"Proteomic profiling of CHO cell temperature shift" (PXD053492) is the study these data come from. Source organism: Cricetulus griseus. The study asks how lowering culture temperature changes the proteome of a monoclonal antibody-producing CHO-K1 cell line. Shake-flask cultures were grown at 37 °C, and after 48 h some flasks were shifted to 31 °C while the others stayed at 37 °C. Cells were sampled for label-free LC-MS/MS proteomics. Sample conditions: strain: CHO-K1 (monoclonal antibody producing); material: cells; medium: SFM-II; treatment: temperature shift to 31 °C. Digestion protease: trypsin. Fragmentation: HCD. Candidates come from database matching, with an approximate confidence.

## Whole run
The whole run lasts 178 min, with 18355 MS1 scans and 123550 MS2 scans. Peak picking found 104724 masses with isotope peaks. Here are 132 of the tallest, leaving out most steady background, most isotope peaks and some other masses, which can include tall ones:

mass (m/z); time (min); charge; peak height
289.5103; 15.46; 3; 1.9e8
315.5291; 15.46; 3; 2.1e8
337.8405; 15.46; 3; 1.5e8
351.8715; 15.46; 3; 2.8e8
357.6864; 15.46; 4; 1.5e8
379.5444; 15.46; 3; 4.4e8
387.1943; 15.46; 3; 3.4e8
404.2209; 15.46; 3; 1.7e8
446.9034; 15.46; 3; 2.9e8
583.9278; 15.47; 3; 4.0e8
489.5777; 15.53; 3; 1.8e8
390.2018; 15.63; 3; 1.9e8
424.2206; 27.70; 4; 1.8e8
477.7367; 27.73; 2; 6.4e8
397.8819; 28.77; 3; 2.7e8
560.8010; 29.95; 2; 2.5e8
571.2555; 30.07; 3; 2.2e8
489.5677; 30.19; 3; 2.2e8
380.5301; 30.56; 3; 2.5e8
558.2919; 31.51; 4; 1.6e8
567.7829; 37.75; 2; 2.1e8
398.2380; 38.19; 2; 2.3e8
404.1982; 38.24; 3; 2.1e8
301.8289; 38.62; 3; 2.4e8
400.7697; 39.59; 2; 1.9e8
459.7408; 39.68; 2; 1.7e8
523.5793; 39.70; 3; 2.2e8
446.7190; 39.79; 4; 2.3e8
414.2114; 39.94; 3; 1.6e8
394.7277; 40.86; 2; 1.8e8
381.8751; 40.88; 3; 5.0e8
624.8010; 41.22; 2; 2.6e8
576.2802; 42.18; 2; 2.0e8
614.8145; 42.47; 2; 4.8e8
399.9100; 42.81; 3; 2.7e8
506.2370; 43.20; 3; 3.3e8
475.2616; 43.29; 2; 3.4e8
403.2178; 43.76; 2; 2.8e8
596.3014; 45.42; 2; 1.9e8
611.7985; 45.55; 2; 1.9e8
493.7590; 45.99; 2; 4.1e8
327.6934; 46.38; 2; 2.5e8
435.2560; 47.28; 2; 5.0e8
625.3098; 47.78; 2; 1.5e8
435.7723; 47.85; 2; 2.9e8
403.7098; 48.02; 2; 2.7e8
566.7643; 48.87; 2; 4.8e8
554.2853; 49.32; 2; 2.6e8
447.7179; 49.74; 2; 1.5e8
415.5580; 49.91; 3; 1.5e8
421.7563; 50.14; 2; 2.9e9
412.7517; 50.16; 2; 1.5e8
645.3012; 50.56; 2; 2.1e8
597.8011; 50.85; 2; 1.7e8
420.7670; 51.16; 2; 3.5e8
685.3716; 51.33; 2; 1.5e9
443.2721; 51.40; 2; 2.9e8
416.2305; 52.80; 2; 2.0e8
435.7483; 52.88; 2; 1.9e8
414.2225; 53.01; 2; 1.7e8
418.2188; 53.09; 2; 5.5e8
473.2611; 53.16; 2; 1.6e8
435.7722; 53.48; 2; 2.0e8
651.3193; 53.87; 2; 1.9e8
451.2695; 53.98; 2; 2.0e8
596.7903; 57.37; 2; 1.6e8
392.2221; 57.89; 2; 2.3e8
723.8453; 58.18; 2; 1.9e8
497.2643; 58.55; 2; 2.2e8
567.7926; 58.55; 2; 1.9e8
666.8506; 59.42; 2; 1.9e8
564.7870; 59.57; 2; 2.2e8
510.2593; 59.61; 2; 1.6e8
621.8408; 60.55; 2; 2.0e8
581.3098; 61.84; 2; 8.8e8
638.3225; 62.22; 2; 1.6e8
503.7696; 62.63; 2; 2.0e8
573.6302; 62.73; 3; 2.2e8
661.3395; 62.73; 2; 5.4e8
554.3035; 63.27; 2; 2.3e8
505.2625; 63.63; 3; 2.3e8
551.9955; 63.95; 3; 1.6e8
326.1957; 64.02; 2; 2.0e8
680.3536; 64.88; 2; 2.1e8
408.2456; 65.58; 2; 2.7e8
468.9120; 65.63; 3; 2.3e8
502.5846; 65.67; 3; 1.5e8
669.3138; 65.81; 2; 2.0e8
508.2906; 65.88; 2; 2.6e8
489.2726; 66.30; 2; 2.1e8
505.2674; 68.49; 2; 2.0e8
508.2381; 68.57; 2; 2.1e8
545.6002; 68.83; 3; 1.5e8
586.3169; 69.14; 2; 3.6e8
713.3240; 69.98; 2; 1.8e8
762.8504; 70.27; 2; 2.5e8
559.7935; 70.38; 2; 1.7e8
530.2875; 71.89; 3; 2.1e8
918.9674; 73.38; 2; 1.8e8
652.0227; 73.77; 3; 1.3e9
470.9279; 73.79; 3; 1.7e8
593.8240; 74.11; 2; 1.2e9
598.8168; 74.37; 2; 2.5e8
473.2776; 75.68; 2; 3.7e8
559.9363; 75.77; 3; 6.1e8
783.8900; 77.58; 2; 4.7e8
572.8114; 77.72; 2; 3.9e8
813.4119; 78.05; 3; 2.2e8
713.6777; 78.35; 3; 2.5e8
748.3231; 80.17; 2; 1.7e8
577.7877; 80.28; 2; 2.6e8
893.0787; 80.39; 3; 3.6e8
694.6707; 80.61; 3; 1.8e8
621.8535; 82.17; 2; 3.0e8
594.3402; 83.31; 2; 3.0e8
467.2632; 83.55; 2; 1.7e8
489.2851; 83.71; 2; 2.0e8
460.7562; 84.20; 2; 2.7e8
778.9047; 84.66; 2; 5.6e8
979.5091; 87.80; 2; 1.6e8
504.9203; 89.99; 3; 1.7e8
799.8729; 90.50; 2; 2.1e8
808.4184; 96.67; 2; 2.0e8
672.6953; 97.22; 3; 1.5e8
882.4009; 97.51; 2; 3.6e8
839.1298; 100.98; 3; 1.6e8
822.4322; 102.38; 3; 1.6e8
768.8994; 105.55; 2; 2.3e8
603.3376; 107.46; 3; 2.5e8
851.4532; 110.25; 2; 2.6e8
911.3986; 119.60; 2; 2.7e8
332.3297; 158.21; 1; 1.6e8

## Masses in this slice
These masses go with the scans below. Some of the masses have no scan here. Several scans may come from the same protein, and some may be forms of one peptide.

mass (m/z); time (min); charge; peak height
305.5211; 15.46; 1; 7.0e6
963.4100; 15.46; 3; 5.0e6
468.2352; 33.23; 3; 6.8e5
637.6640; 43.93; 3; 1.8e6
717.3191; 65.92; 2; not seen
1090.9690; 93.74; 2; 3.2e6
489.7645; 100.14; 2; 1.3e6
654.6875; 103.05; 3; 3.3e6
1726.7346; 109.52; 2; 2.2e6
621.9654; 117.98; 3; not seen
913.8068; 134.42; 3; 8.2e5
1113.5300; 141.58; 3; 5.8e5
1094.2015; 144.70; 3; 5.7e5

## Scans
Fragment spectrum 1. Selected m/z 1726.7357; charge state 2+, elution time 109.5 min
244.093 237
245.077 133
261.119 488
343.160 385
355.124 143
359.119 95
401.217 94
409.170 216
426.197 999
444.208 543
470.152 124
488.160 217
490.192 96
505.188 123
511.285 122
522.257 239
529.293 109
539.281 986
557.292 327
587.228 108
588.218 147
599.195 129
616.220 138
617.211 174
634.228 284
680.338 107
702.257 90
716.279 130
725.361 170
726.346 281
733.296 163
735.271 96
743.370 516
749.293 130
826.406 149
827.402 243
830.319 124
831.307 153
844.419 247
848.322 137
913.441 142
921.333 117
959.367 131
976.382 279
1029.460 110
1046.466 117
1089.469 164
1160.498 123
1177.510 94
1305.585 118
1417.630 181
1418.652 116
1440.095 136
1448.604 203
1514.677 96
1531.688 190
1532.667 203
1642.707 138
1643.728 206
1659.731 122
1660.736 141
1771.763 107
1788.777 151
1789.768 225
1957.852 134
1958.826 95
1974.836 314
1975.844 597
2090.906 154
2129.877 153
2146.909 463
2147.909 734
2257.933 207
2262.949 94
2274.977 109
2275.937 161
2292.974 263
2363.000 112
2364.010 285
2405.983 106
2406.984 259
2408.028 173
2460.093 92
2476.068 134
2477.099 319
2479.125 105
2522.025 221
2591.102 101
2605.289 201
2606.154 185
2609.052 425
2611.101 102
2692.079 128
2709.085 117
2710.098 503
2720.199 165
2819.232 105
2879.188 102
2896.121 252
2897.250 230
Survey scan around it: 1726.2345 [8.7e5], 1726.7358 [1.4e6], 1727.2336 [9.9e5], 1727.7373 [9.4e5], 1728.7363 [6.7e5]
Candidates:
1) DNLTLWTSDMQGDGEEQN(deam)KEALQDVEDENQ - low
2) DNLTLWTSDMQGDGEEQ(deam)NKEALQDVEDENQ - very low
Positional isomers that this scan does not fully resolve.
From: 14-3-3 protein epsilon (LOC100753603, A0A8C2LRM9)
Ions assigned for the first candidate:
b4-H2O	426.197
b5-H2O	539.281
y19	2147.909
y17	1975.844
b4	444.208
b6	743.370
y24	2710.098
y2	261.119
b19-NH3	2146.909
y23	2609.052
b3	343.160
b5	557.292
b22	2477.099
b21	2364.010
y5	634.228
b6-NH3	726.346
y8	976.382
b20	2292.974
y21	2406.984
y25	2896.121
b7	844.419
b7-NH3	827.402
y2-NH3	244.093
y15	1789.768
y22	2522.025
y4-NH3	488.160
y20-H2O	2257.933
y14-NH3	1643.728
y13	1532.667
y25²⁺	1448.604
y12	1417.630
y5-NH3	617.211
b6-H2O	725.361
b24	2720.199
y9	1089.469
y6	733.296
y20	2275.937
y19-H2O	2129.877
y7-NH3	831.307
b7-H2O	826.406
b8-H2O	913.441
y14	1660.736
y5-H2O	616.220
y14-H2O	1642.707
y7	848.322
y25-NH3²⁺	1440.095
y17-H2O	1957.852
int(ED)	245.077
y8-NH3	959.367
y6-NH3	716.279
y24-H2O	2692.079
y7-H2O	830.319
y4	505.188
y10	1160.498
b11	1305.585
b9	1046.466
b9-NH3	1029.460
b20-H2O	2274.977
a5	529.293
y15-H2O	1771.763
b25	2819.232
y25-NH3	2879.188
int(WTSD)	490.192
y13-H2O	1514.677
int(DEN)	359.119
y17-NH3	1958.826
int(TLW)	401.217
b10	1177.510
b22-NH3	2460.093

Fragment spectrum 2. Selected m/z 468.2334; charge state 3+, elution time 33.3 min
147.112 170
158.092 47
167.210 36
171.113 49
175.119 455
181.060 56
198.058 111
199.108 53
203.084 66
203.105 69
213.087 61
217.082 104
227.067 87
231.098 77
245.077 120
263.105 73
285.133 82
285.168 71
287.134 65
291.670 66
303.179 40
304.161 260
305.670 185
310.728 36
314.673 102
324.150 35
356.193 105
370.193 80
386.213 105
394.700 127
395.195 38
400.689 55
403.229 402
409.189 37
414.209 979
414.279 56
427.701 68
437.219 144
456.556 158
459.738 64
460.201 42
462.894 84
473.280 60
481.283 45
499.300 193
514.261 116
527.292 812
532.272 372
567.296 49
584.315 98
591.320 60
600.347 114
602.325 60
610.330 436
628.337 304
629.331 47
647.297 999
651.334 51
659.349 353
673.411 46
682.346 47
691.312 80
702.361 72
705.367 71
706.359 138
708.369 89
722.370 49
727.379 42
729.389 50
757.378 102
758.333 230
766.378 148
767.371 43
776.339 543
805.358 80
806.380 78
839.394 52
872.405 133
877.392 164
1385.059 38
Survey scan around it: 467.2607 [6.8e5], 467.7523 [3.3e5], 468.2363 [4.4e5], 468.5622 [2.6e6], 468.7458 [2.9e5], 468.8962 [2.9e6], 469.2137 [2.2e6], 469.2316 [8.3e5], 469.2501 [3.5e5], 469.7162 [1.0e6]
Candidates:
1) RAGELTEDQVER - high
From: a variant or close relative of Small ribosomal subunit protein uS13 (Rps18, A0A3L7IKU4)
Ions assigned:
b4	414.209
b5	527.292
y1	175.119
b6-H2O	610.330
y3	403.229
b6	628.337
y2	304.161
y6-NH3	758.333
a5	499.300
b6-H2O²⁺	305.670
b8	872.405
int(ED)	245.077
y4-NH3	514.261
a6	600.347
a4	386.213
int(ED-CO)	217.082
b7	757.378
b6²⁺	314.673
int(ED-H2O)	227.067
b7-H2O²⁺	370.193
int(TE)	231.098
b3	285.168
b8-H2O²⁺	427.701
y2-NH3	287.134
int(TE-H2O)	213.087
a7	729.389
y1-NH3	158.092
Probable second peptide in the scan: MM(ox)GEQVAR, charge 2, m/z 469.21; its peaks: y4 473.280, y5 602.325, y6 659.349, y7 806.380

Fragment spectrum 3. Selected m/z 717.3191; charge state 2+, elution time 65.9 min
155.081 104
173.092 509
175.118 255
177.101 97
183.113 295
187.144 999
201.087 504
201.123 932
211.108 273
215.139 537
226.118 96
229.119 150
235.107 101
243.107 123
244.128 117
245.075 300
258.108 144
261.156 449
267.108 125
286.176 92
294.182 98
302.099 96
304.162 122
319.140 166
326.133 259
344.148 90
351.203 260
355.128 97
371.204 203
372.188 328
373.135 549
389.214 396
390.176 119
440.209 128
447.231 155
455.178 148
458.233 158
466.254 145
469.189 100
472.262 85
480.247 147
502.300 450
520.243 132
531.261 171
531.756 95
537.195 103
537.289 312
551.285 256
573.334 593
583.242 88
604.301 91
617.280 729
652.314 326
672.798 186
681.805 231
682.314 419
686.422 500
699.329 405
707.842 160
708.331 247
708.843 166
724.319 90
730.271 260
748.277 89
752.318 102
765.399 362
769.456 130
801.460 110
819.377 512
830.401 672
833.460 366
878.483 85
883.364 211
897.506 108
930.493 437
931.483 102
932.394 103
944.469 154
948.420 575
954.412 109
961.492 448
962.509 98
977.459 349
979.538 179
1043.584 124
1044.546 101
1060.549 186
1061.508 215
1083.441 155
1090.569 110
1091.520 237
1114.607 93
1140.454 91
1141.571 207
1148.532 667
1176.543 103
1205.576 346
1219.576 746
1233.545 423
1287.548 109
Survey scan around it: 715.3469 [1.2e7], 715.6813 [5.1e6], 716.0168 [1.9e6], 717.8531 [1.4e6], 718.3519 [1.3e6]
Candidates:
1) AEGDIEHMAEGFK - high
From: Ataxin-10 (Atxn10, A0A9J7F631)
Ions assigned:
y11²⁺	617.280
y8	948.420
b4	373.135
y7	819.377
a2	173.092
b2	201.087
y11	1233.545
y6	682.314
y3	351.203
y5	551.285
y12²⁺	681.805
y9	1061.508
b8	883.364
y12-H2O²⁺	672.798
y9²⁺	531.261
b10	1083.441
y4	480.247
b3	258.108
b12	1287.548
b9	954.412
y10	1176.543
b7	752.318
int(EHMA)	469.189
y2	294.182
b4-H2O	355.128
int(EGD)	302.099
b11	1140.454
Probable second peptide in the scan: TLAGNFNPVSEER, charge 2, m/z 717.35; its peaks: y1 175.118, b2 215.139, b3 286.176, y2 304.162, y7 830.401, y10 1148.532, y11 1219.576

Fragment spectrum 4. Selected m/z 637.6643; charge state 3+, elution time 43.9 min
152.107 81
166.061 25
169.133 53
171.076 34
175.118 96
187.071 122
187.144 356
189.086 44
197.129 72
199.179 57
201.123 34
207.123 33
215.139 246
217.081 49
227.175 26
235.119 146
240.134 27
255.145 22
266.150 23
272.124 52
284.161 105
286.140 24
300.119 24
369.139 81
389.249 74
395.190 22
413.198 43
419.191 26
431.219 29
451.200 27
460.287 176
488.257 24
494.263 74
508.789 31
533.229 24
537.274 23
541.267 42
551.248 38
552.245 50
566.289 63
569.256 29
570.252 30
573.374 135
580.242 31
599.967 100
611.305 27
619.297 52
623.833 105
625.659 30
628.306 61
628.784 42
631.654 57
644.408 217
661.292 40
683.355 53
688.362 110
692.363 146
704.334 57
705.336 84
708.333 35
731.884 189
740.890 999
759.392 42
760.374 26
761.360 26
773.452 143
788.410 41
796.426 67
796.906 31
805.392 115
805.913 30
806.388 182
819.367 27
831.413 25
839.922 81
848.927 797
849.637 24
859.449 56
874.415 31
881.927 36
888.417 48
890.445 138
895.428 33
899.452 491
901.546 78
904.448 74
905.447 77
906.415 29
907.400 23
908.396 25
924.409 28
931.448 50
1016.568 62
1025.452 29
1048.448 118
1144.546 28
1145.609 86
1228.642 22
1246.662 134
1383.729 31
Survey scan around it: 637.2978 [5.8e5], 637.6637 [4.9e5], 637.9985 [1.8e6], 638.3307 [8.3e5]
Candidates:
1) LTSEPHTEDKEALATIR - high
From: Ataxin-10 (Atxn10, A0A9J7F631)
Ions assigned:
y13²⁺	740.890
y15²⁺	848.927
y16²⁺	899.452
a2	187.144
b2	215.139
y6	644.408
y13-H2O²⁺	731.884
y4	460.287
int(PH)	235.119
y12²⁺	692.363
y7	773.452
y16-H2O²⁺	890.445
y5	573.374
y11	1246.662
b3-H2O	284.161
y11²⁺	623.833
y16³⁺	599.967
y1	175.118
y10	1145.609
y15-H2O²⁺	839.922
y8	901.546
y3	389.249
b2-H2O	197.129
y15³⁺	566.289
y9	1016.568
p-H2O³⁺	631.654
y12-H2O²⁺	683.355
int(SE)	217.081
int(TS)	189.086
b4-H2O	413.198
b12-NH3²⁺	661.292
int(PHTEDK)	708.333
int(TS-H2O)	171.076
int(PH-CO)	207.123
y14-NH3²⁺	796.906
y12	1383.729
y9²⁺	508.789
y14³⁺	537.274
y11-H2O	1228.642

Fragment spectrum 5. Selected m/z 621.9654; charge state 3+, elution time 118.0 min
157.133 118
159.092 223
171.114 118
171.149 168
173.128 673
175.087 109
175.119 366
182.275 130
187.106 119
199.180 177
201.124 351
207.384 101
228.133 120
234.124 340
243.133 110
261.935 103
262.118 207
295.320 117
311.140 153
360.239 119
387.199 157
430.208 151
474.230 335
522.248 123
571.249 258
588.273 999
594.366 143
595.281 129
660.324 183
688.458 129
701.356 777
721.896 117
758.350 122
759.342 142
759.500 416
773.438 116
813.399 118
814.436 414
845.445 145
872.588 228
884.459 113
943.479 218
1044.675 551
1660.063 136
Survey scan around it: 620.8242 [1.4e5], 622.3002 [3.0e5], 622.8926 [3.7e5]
Candidates:
1) NFSVFYYEILNSPDR - high
From: 14-3-3 protein epsilon (LOC100753603, A0A8C2LRM9)
Ions assigned:
y5	588.273
y6	701.356
y7	814.436
y1	175.119
a2	234.124
y4	474.230
y5-NH3	571.249
y8	943.479
b2	262.118
y3	387.199
int(FY)	311.140
b4-H2O	430.208
b5	595.281
b6	758.350
int(LN)	228.133
int(SV)	187.106
int(EI)	243.133

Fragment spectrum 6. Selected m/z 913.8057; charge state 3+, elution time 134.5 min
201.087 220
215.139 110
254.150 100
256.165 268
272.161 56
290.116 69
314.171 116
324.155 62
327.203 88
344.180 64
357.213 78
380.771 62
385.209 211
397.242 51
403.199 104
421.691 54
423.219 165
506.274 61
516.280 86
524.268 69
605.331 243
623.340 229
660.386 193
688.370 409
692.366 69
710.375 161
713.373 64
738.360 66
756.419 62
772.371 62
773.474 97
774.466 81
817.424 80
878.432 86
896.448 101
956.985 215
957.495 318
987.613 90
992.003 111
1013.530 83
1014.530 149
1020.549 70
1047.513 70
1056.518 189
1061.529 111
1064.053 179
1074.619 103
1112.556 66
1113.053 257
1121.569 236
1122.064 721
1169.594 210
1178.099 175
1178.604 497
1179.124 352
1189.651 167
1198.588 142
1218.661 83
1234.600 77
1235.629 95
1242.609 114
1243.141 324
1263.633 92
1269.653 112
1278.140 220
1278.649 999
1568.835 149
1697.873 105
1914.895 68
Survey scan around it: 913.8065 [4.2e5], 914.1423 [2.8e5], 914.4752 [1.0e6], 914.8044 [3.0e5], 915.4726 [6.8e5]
Candidates:
1) AIAELDTLSEESYKDSTLIMQLLR - high
From: 14-3-3 protein epsilon (LOC100753603, A0A8C2LRM9)
Ions assigned:
b3	256.165
y19-NH3²⁺	1113.053
y19²⁺	1121.569
y22²⁺	1278.140
y16²⁺	956.985
b4	385.209
y20-NH3²⁺	1169.594
y5	660.386
y18²⁺	1064.053
y20²⁺	1178.099
y10	1189.651
int(IAE)	314.171
y21²⁺	1242.609
y22-NH3²⁺	1269.653
y9	1074.619
y6	773.474
y8	987.613
y17²⁺	1013.530
a4	357.213
y19-H2O²⁺	1112.556

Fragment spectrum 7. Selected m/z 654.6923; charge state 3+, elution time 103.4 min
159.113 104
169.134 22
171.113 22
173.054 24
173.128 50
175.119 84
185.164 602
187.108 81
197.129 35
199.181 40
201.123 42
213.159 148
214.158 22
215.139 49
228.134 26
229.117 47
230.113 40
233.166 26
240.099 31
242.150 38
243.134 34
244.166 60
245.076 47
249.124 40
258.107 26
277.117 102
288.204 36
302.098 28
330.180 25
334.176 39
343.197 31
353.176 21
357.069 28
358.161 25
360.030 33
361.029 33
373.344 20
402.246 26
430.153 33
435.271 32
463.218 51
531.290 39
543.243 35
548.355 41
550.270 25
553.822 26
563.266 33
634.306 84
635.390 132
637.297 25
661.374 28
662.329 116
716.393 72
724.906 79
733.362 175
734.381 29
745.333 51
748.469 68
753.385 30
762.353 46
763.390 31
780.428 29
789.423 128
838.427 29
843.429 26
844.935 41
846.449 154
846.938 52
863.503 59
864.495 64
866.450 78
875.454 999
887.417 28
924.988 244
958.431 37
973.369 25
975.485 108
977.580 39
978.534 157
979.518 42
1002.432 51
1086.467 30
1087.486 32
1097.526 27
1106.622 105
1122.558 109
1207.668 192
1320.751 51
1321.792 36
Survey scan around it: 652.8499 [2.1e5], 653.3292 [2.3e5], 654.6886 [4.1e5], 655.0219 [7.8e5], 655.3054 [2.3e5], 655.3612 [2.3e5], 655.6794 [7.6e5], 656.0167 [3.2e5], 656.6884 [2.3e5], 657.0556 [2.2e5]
Candidates:
1) LVGDEQLTKDDISIFLR - fairly high
From: Ataxin-10 (Atxn10, A0A9J7F631)
Ions assigned:
y15²⁺	875.454
a2	185.164
y16²⁺	924.988
y10	1207.668
y8	978.534
b2	213.159
y5	635.390
y13²⁺	789.423
y9	1106.622
y1	175.119
y12²⁺	724.906
y15-H2O²⁺	866.450
y12-NH3²⁺	716.393
y6	748.469
y7	863.503
y14²⁺	846.938
y11	1320.751
int(IS-CO)	173.128
int(LT)	215.139
int(DI)	229.117
int(DE)	245.076
int(IS)	201.123
y4	548.355
int(QL)	242.150
y2	288.204
int(LT-H2O)	197.129
int(GDEQ)	430.153
y3	435.271
int(EQ-H2O)	240.099
b8-H2O	838.427
y13-H2O²⁺	780.428
int(GDE)	302.098
int(EQ)	258.107
y9²⁺	553.822
int(GD)	173.054
Probable second peptide in the scan: TQLEELEDELQATEDAK, charge 3, m/z 654.64; its peaks: b2 230.113, b3 343.197, y5 563.266, y6 634.306, b8 958.431

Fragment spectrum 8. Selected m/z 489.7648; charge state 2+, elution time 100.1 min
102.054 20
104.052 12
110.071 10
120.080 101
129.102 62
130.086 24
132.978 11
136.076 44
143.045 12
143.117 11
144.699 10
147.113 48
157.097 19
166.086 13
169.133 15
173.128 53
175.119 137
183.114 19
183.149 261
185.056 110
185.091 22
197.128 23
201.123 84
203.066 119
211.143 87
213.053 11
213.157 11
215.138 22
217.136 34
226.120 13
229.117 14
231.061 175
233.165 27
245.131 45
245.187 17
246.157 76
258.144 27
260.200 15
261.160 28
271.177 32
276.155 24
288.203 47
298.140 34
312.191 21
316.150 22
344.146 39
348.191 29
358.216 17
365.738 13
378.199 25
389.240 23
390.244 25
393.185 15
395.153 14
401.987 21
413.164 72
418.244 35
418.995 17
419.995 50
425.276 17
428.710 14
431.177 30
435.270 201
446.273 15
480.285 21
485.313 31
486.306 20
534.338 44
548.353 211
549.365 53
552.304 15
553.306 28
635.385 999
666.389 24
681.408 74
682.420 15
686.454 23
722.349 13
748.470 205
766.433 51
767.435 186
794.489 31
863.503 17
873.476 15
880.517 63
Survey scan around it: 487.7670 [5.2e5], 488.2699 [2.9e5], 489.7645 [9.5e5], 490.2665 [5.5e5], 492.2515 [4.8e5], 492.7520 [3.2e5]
Relative to scan 7, this peptide measures about 983.54 Da lighter. Recurring here: that scan's y1, y2, y3, y4, y5, y6 and y7.
Candidates:
1) DDISIFLR - high
From: Ataxin-10 (Atxn10, A0A9J7F631)
Ions assigned:
y5	635.385
y4	548.353
y6	748.470
y3	435.270
b2	231.061
y1	175.119
a2	203.066
immonium F	120.080
int(IS)	201.123
b4-H2O	413.164
int(IS-CO)	173.128
y2	288.203
b3	344.146
y3-NH3	418.244
y2-NH3	271.177
b4	431.177
int(SIF)	348.191
int(IF)	261.160
int(IF-CO)	233.165
a3	316.150
int(IS-H2O)	183.114
y7	863.503
int(DI)	229.117
y6-H2O²⁺	365.738
b2-H2O	213.053

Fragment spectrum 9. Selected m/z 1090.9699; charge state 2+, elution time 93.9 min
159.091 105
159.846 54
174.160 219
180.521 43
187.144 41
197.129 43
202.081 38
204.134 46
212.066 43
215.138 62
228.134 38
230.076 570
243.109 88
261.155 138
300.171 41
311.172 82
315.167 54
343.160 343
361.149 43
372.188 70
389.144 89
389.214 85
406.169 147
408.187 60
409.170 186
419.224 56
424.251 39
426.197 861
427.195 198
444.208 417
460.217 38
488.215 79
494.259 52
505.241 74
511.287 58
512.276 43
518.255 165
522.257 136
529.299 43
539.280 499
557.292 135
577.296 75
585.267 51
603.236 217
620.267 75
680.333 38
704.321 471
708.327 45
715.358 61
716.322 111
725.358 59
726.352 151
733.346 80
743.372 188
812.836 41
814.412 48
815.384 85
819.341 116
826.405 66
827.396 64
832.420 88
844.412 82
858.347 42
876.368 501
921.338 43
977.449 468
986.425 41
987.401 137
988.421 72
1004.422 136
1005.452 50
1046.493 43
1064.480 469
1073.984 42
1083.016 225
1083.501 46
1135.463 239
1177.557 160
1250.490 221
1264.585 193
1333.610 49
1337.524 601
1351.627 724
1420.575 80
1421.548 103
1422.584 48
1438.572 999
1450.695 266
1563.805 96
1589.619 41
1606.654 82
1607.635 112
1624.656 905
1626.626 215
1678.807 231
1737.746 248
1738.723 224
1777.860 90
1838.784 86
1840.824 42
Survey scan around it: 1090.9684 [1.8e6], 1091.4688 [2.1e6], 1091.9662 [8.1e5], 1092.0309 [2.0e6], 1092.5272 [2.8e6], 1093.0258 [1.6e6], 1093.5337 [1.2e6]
Candidates:
1) DNLTLWTSDMQGDGEEQNK - high
From: 14-3-3 protein epsilon (LOC100753603, A0A8C2LRM9)
Ions assigned:
y13	1438.572
y14	1624.656
b4-H2O	426.197
y12	1337.524
b2	230.076
y8	876.368
b5-H2O	539.280
y6	704.321
b4	444.208
b3	343.160
y15	1737.746
y10	1135.463
y11	1250.490
b6	743.372
y4	518.255
b6-NH3	726.352
y2	261.155
y9-NH3	987.401
y9	1004.422
b5	557.292
y7	819.341
y14-NH3	1607.635
immonium W	159.091
y13-NH3	1421.548
int(QN)	243.109
y16	1838.784
y3	389.214
y14-H2O	1606.654
b7	844.412
y13-H2O	1420.575
y3-NH3	372.188
b7-H2O	826.405
b7-NH3	827.396
int(LT)	215.138
b6-H2O	725.358
a3	315.167
int(LT-H2O)	197.129
b2-H2O	212.066
a5	529.299
y8-H2O	858.347
int(LT-CO)	187.144
int(LW)	300.171
y9-H2O	986.425
y14²⁺	812.836
int(NL)	228.134
a2	202.081

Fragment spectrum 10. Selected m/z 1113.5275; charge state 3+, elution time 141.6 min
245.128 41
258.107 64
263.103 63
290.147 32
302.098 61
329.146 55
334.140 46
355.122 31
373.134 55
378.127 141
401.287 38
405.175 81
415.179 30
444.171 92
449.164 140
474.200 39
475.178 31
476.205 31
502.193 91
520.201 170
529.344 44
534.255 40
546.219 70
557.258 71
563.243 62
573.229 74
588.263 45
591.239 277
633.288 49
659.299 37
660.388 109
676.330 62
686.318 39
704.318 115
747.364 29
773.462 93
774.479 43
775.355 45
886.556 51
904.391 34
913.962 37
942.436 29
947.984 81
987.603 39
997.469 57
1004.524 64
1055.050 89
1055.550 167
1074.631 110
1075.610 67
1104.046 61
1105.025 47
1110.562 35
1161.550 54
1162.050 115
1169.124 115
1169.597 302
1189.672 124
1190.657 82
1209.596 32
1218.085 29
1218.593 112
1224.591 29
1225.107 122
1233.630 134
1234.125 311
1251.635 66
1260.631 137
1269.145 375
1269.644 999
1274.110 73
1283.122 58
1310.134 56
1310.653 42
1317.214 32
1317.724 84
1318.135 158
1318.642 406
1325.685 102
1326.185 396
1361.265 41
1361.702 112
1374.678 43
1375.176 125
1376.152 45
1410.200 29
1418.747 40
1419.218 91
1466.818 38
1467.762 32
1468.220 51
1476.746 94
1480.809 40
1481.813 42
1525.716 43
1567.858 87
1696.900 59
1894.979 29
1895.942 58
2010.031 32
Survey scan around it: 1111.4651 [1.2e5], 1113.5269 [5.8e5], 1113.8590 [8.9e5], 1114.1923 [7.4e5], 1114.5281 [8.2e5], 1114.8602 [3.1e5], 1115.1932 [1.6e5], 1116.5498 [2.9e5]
Compared with scan 6, this peptide measures about 599.17 Da heavier. The peaks in common include that scan's y5, y6, y8, y9 and y10.
Candidates:
1) AAFDDAIAELDTLS(ph)EESYKDSTLIMQLLR - fairly high
From: 14-3-3 protein epsilon (LOC100753603, A0A8C2LRM9)
Ions assigned:
y22-H3PO4²⁺ isotope	1269.644
y22²⁺ isotope	1318.642
y22-H3PO4²⁺	1269.145
y21-H3PO4²⁺ isotope	1234.125
b6	591.239
b5	520.201
y18-H3PO4²⁺ isotope	1055.550
y22²⁺	1318.135
int(FDD)	378.127
int(AFDD)	449.164
y21-H3PO4²⁺	1233.630
y23²⁺ isotope	1375.176
y10	1189.672
y20-H3PO4²⁺	1169.124
b7	704.318
y19²⁺ isotope	1162.050
y9	1074.631
y5	660.388
y23-H3PO4²⁺	1325.685
y6	773.462
b5-H2O	502.193
y18-H3PO4²⁺	1055.050
y13	1567.858
b4	405.175
y16-H3PO4²⁺	947.984
b6-H2O	573.229
y21-NH3²⁺	1274.110
y17-H3PO4²⁺	1004.524
a6	563.243
a7	676.330
int(DDA)	302.098
y18²⁺	1104.046
y14	1696.900
y19²⁺	1161.550
y7	886.556
int(AFD)	334.140
b8	775.355
y4	529.344
y23²⁺	1374.678
y12 isotope	1481.813
y12	1480.809
y8	987.603
b7-H2O	686.318
y3	401.287
b9	904.391
b3	290.147
y20-NH3²⁺	1209.596
int(DDAI)	415.179
y24²⁺	1410.200
y20²⁺	1218.085
y16-H3PO4	1894.979
a8	747.364

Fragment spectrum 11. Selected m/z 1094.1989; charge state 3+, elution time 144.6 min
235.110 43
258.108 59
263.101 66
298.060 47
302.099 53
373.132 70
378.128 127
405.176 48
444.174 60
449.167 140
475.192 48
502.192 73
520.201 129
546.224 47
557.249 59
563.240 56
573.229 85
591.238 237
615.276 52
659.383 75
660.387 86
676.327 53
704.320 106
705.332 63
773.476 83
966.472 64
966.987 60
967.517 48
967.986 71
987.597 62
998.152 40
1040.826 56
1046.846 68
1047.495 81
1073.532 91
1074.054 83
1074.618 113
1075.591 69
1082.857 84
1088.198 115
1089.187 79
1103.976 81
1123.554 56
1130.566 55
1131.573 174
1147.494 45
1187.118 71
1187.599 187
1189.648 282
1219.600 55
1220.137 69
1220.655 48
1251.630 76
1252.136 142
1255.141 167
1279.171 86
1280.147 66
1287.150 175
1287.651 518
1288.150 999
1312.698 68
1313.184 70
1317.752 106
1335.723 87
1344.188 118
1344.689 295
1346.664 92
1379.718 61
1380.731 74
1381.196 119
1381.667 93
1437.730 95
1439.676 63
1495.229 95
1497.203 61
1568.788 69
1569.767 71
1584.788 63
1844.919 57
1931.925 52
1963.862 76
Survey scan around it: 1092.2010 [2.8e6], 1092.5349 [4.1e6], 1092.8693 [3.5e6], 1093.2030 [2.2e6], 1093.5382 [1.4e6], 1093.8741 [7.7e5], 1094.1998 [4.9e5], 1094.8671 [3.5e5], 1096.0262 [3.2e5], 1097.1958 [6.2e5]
Candidates:
1) AAFDDAIAELDTLSEESYKDSTLIMQLLR and a sodium ion in place of a proton (+21.982 Da), position not fixed by the fragments - low
From: 14-3-3 protein epsilon (LOC100753603, A0A8C2LRM9), if the peptide is right
Ions assigned:
y10	1189.648
b6	591.238
int(AFDD)	449.167
b5	520.201
int(FDD)	378.128
y24²⁺	1381.196
p-H2O³⁺	1088.198
y9	1074.618
y11	1317.752
b7	704.320
b13	1346.664
y5	660.387
b6-H2O	573.229
y6	773.476
b20²⁺	1103.976
b18	1963.862
y11²⁺	659.383
b5-H2O	502.192
y27²⁺	1569.767
y16²⁺	967.986
y27³⁺	1046.846
y22-H2O²⁺	1280.147
y8	987.597
b27²⁺	1497.203
y19-H2O²⁺	1123.554
a6	563.240
a7	676.327
int(DDA)	302.099
b4	405.176
b21²⁺	1147.494

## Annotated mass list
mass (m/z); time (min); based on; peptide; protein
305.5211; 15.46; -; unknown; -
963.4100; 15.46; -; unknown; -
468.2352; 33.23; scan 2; RAGELTEDQVER; a variant or close relative of Rps18
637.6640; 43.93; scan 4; LTSEPHTEDKEALATIR; Atxn10
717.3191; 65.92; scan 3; AEGDIEHMAEGFK; Atxn10
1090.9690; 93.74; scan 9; DNLTLWTSDMQGDGEEQNK; 14-3-3 protein epsilon (A0A8C2LRM9)
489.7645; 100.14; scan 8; DDISIFLR; Atxn10
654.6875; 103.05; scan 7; LVGDEQLTKDDISIFLR; Atxn10
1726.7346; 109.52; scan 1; DNLTLWTSDMQGDGEEQN(deam)KEALQDVEDENQ (site uncertain); 14-3-3 protein epsilon (A0A8C2LRM9)
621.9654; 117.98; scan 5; NFSVFYYEILNSPDR; 14-3-3 protein epsilon (A0A8C2LRM9)
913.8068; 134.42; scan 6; AIAELDTLSEESYKDSTLIMQLLR; 14-3-3 protein epsilon (A0A8C2LRM9)
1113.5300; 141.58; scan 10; AAFDDAIAELDTLS(ph)EESYKDSTLIMQLLR; 14-3-3 protein epsilon (A0A8C2LRM9)
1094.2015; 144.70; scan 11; AAFDDAIAELDTLSEESYKDSTLIMQLLR with a sodium ion in place of a proton (+21.982 Da); the site is not settled (only a guess); 14-3-3 protein epsilon (A0A8C2LRM9), if the peptide is right

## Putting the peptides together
- Scans 1, 5, 6, 9 and 10: 5 peptides of 14-3-3 protein epsilon (LOC100753603, A0A8C2LRM9). These scans cover residues 176-190 and 197-255 of its 255 residues. Scan 11 may belong here too.
- Scans 3, 4, 7 and 8: 4 peptides of Ataxin-10 (Atxn10, A0A9J7F631). These scans cover residues 254-270, 289-305 and 359-371 of its 523 residues.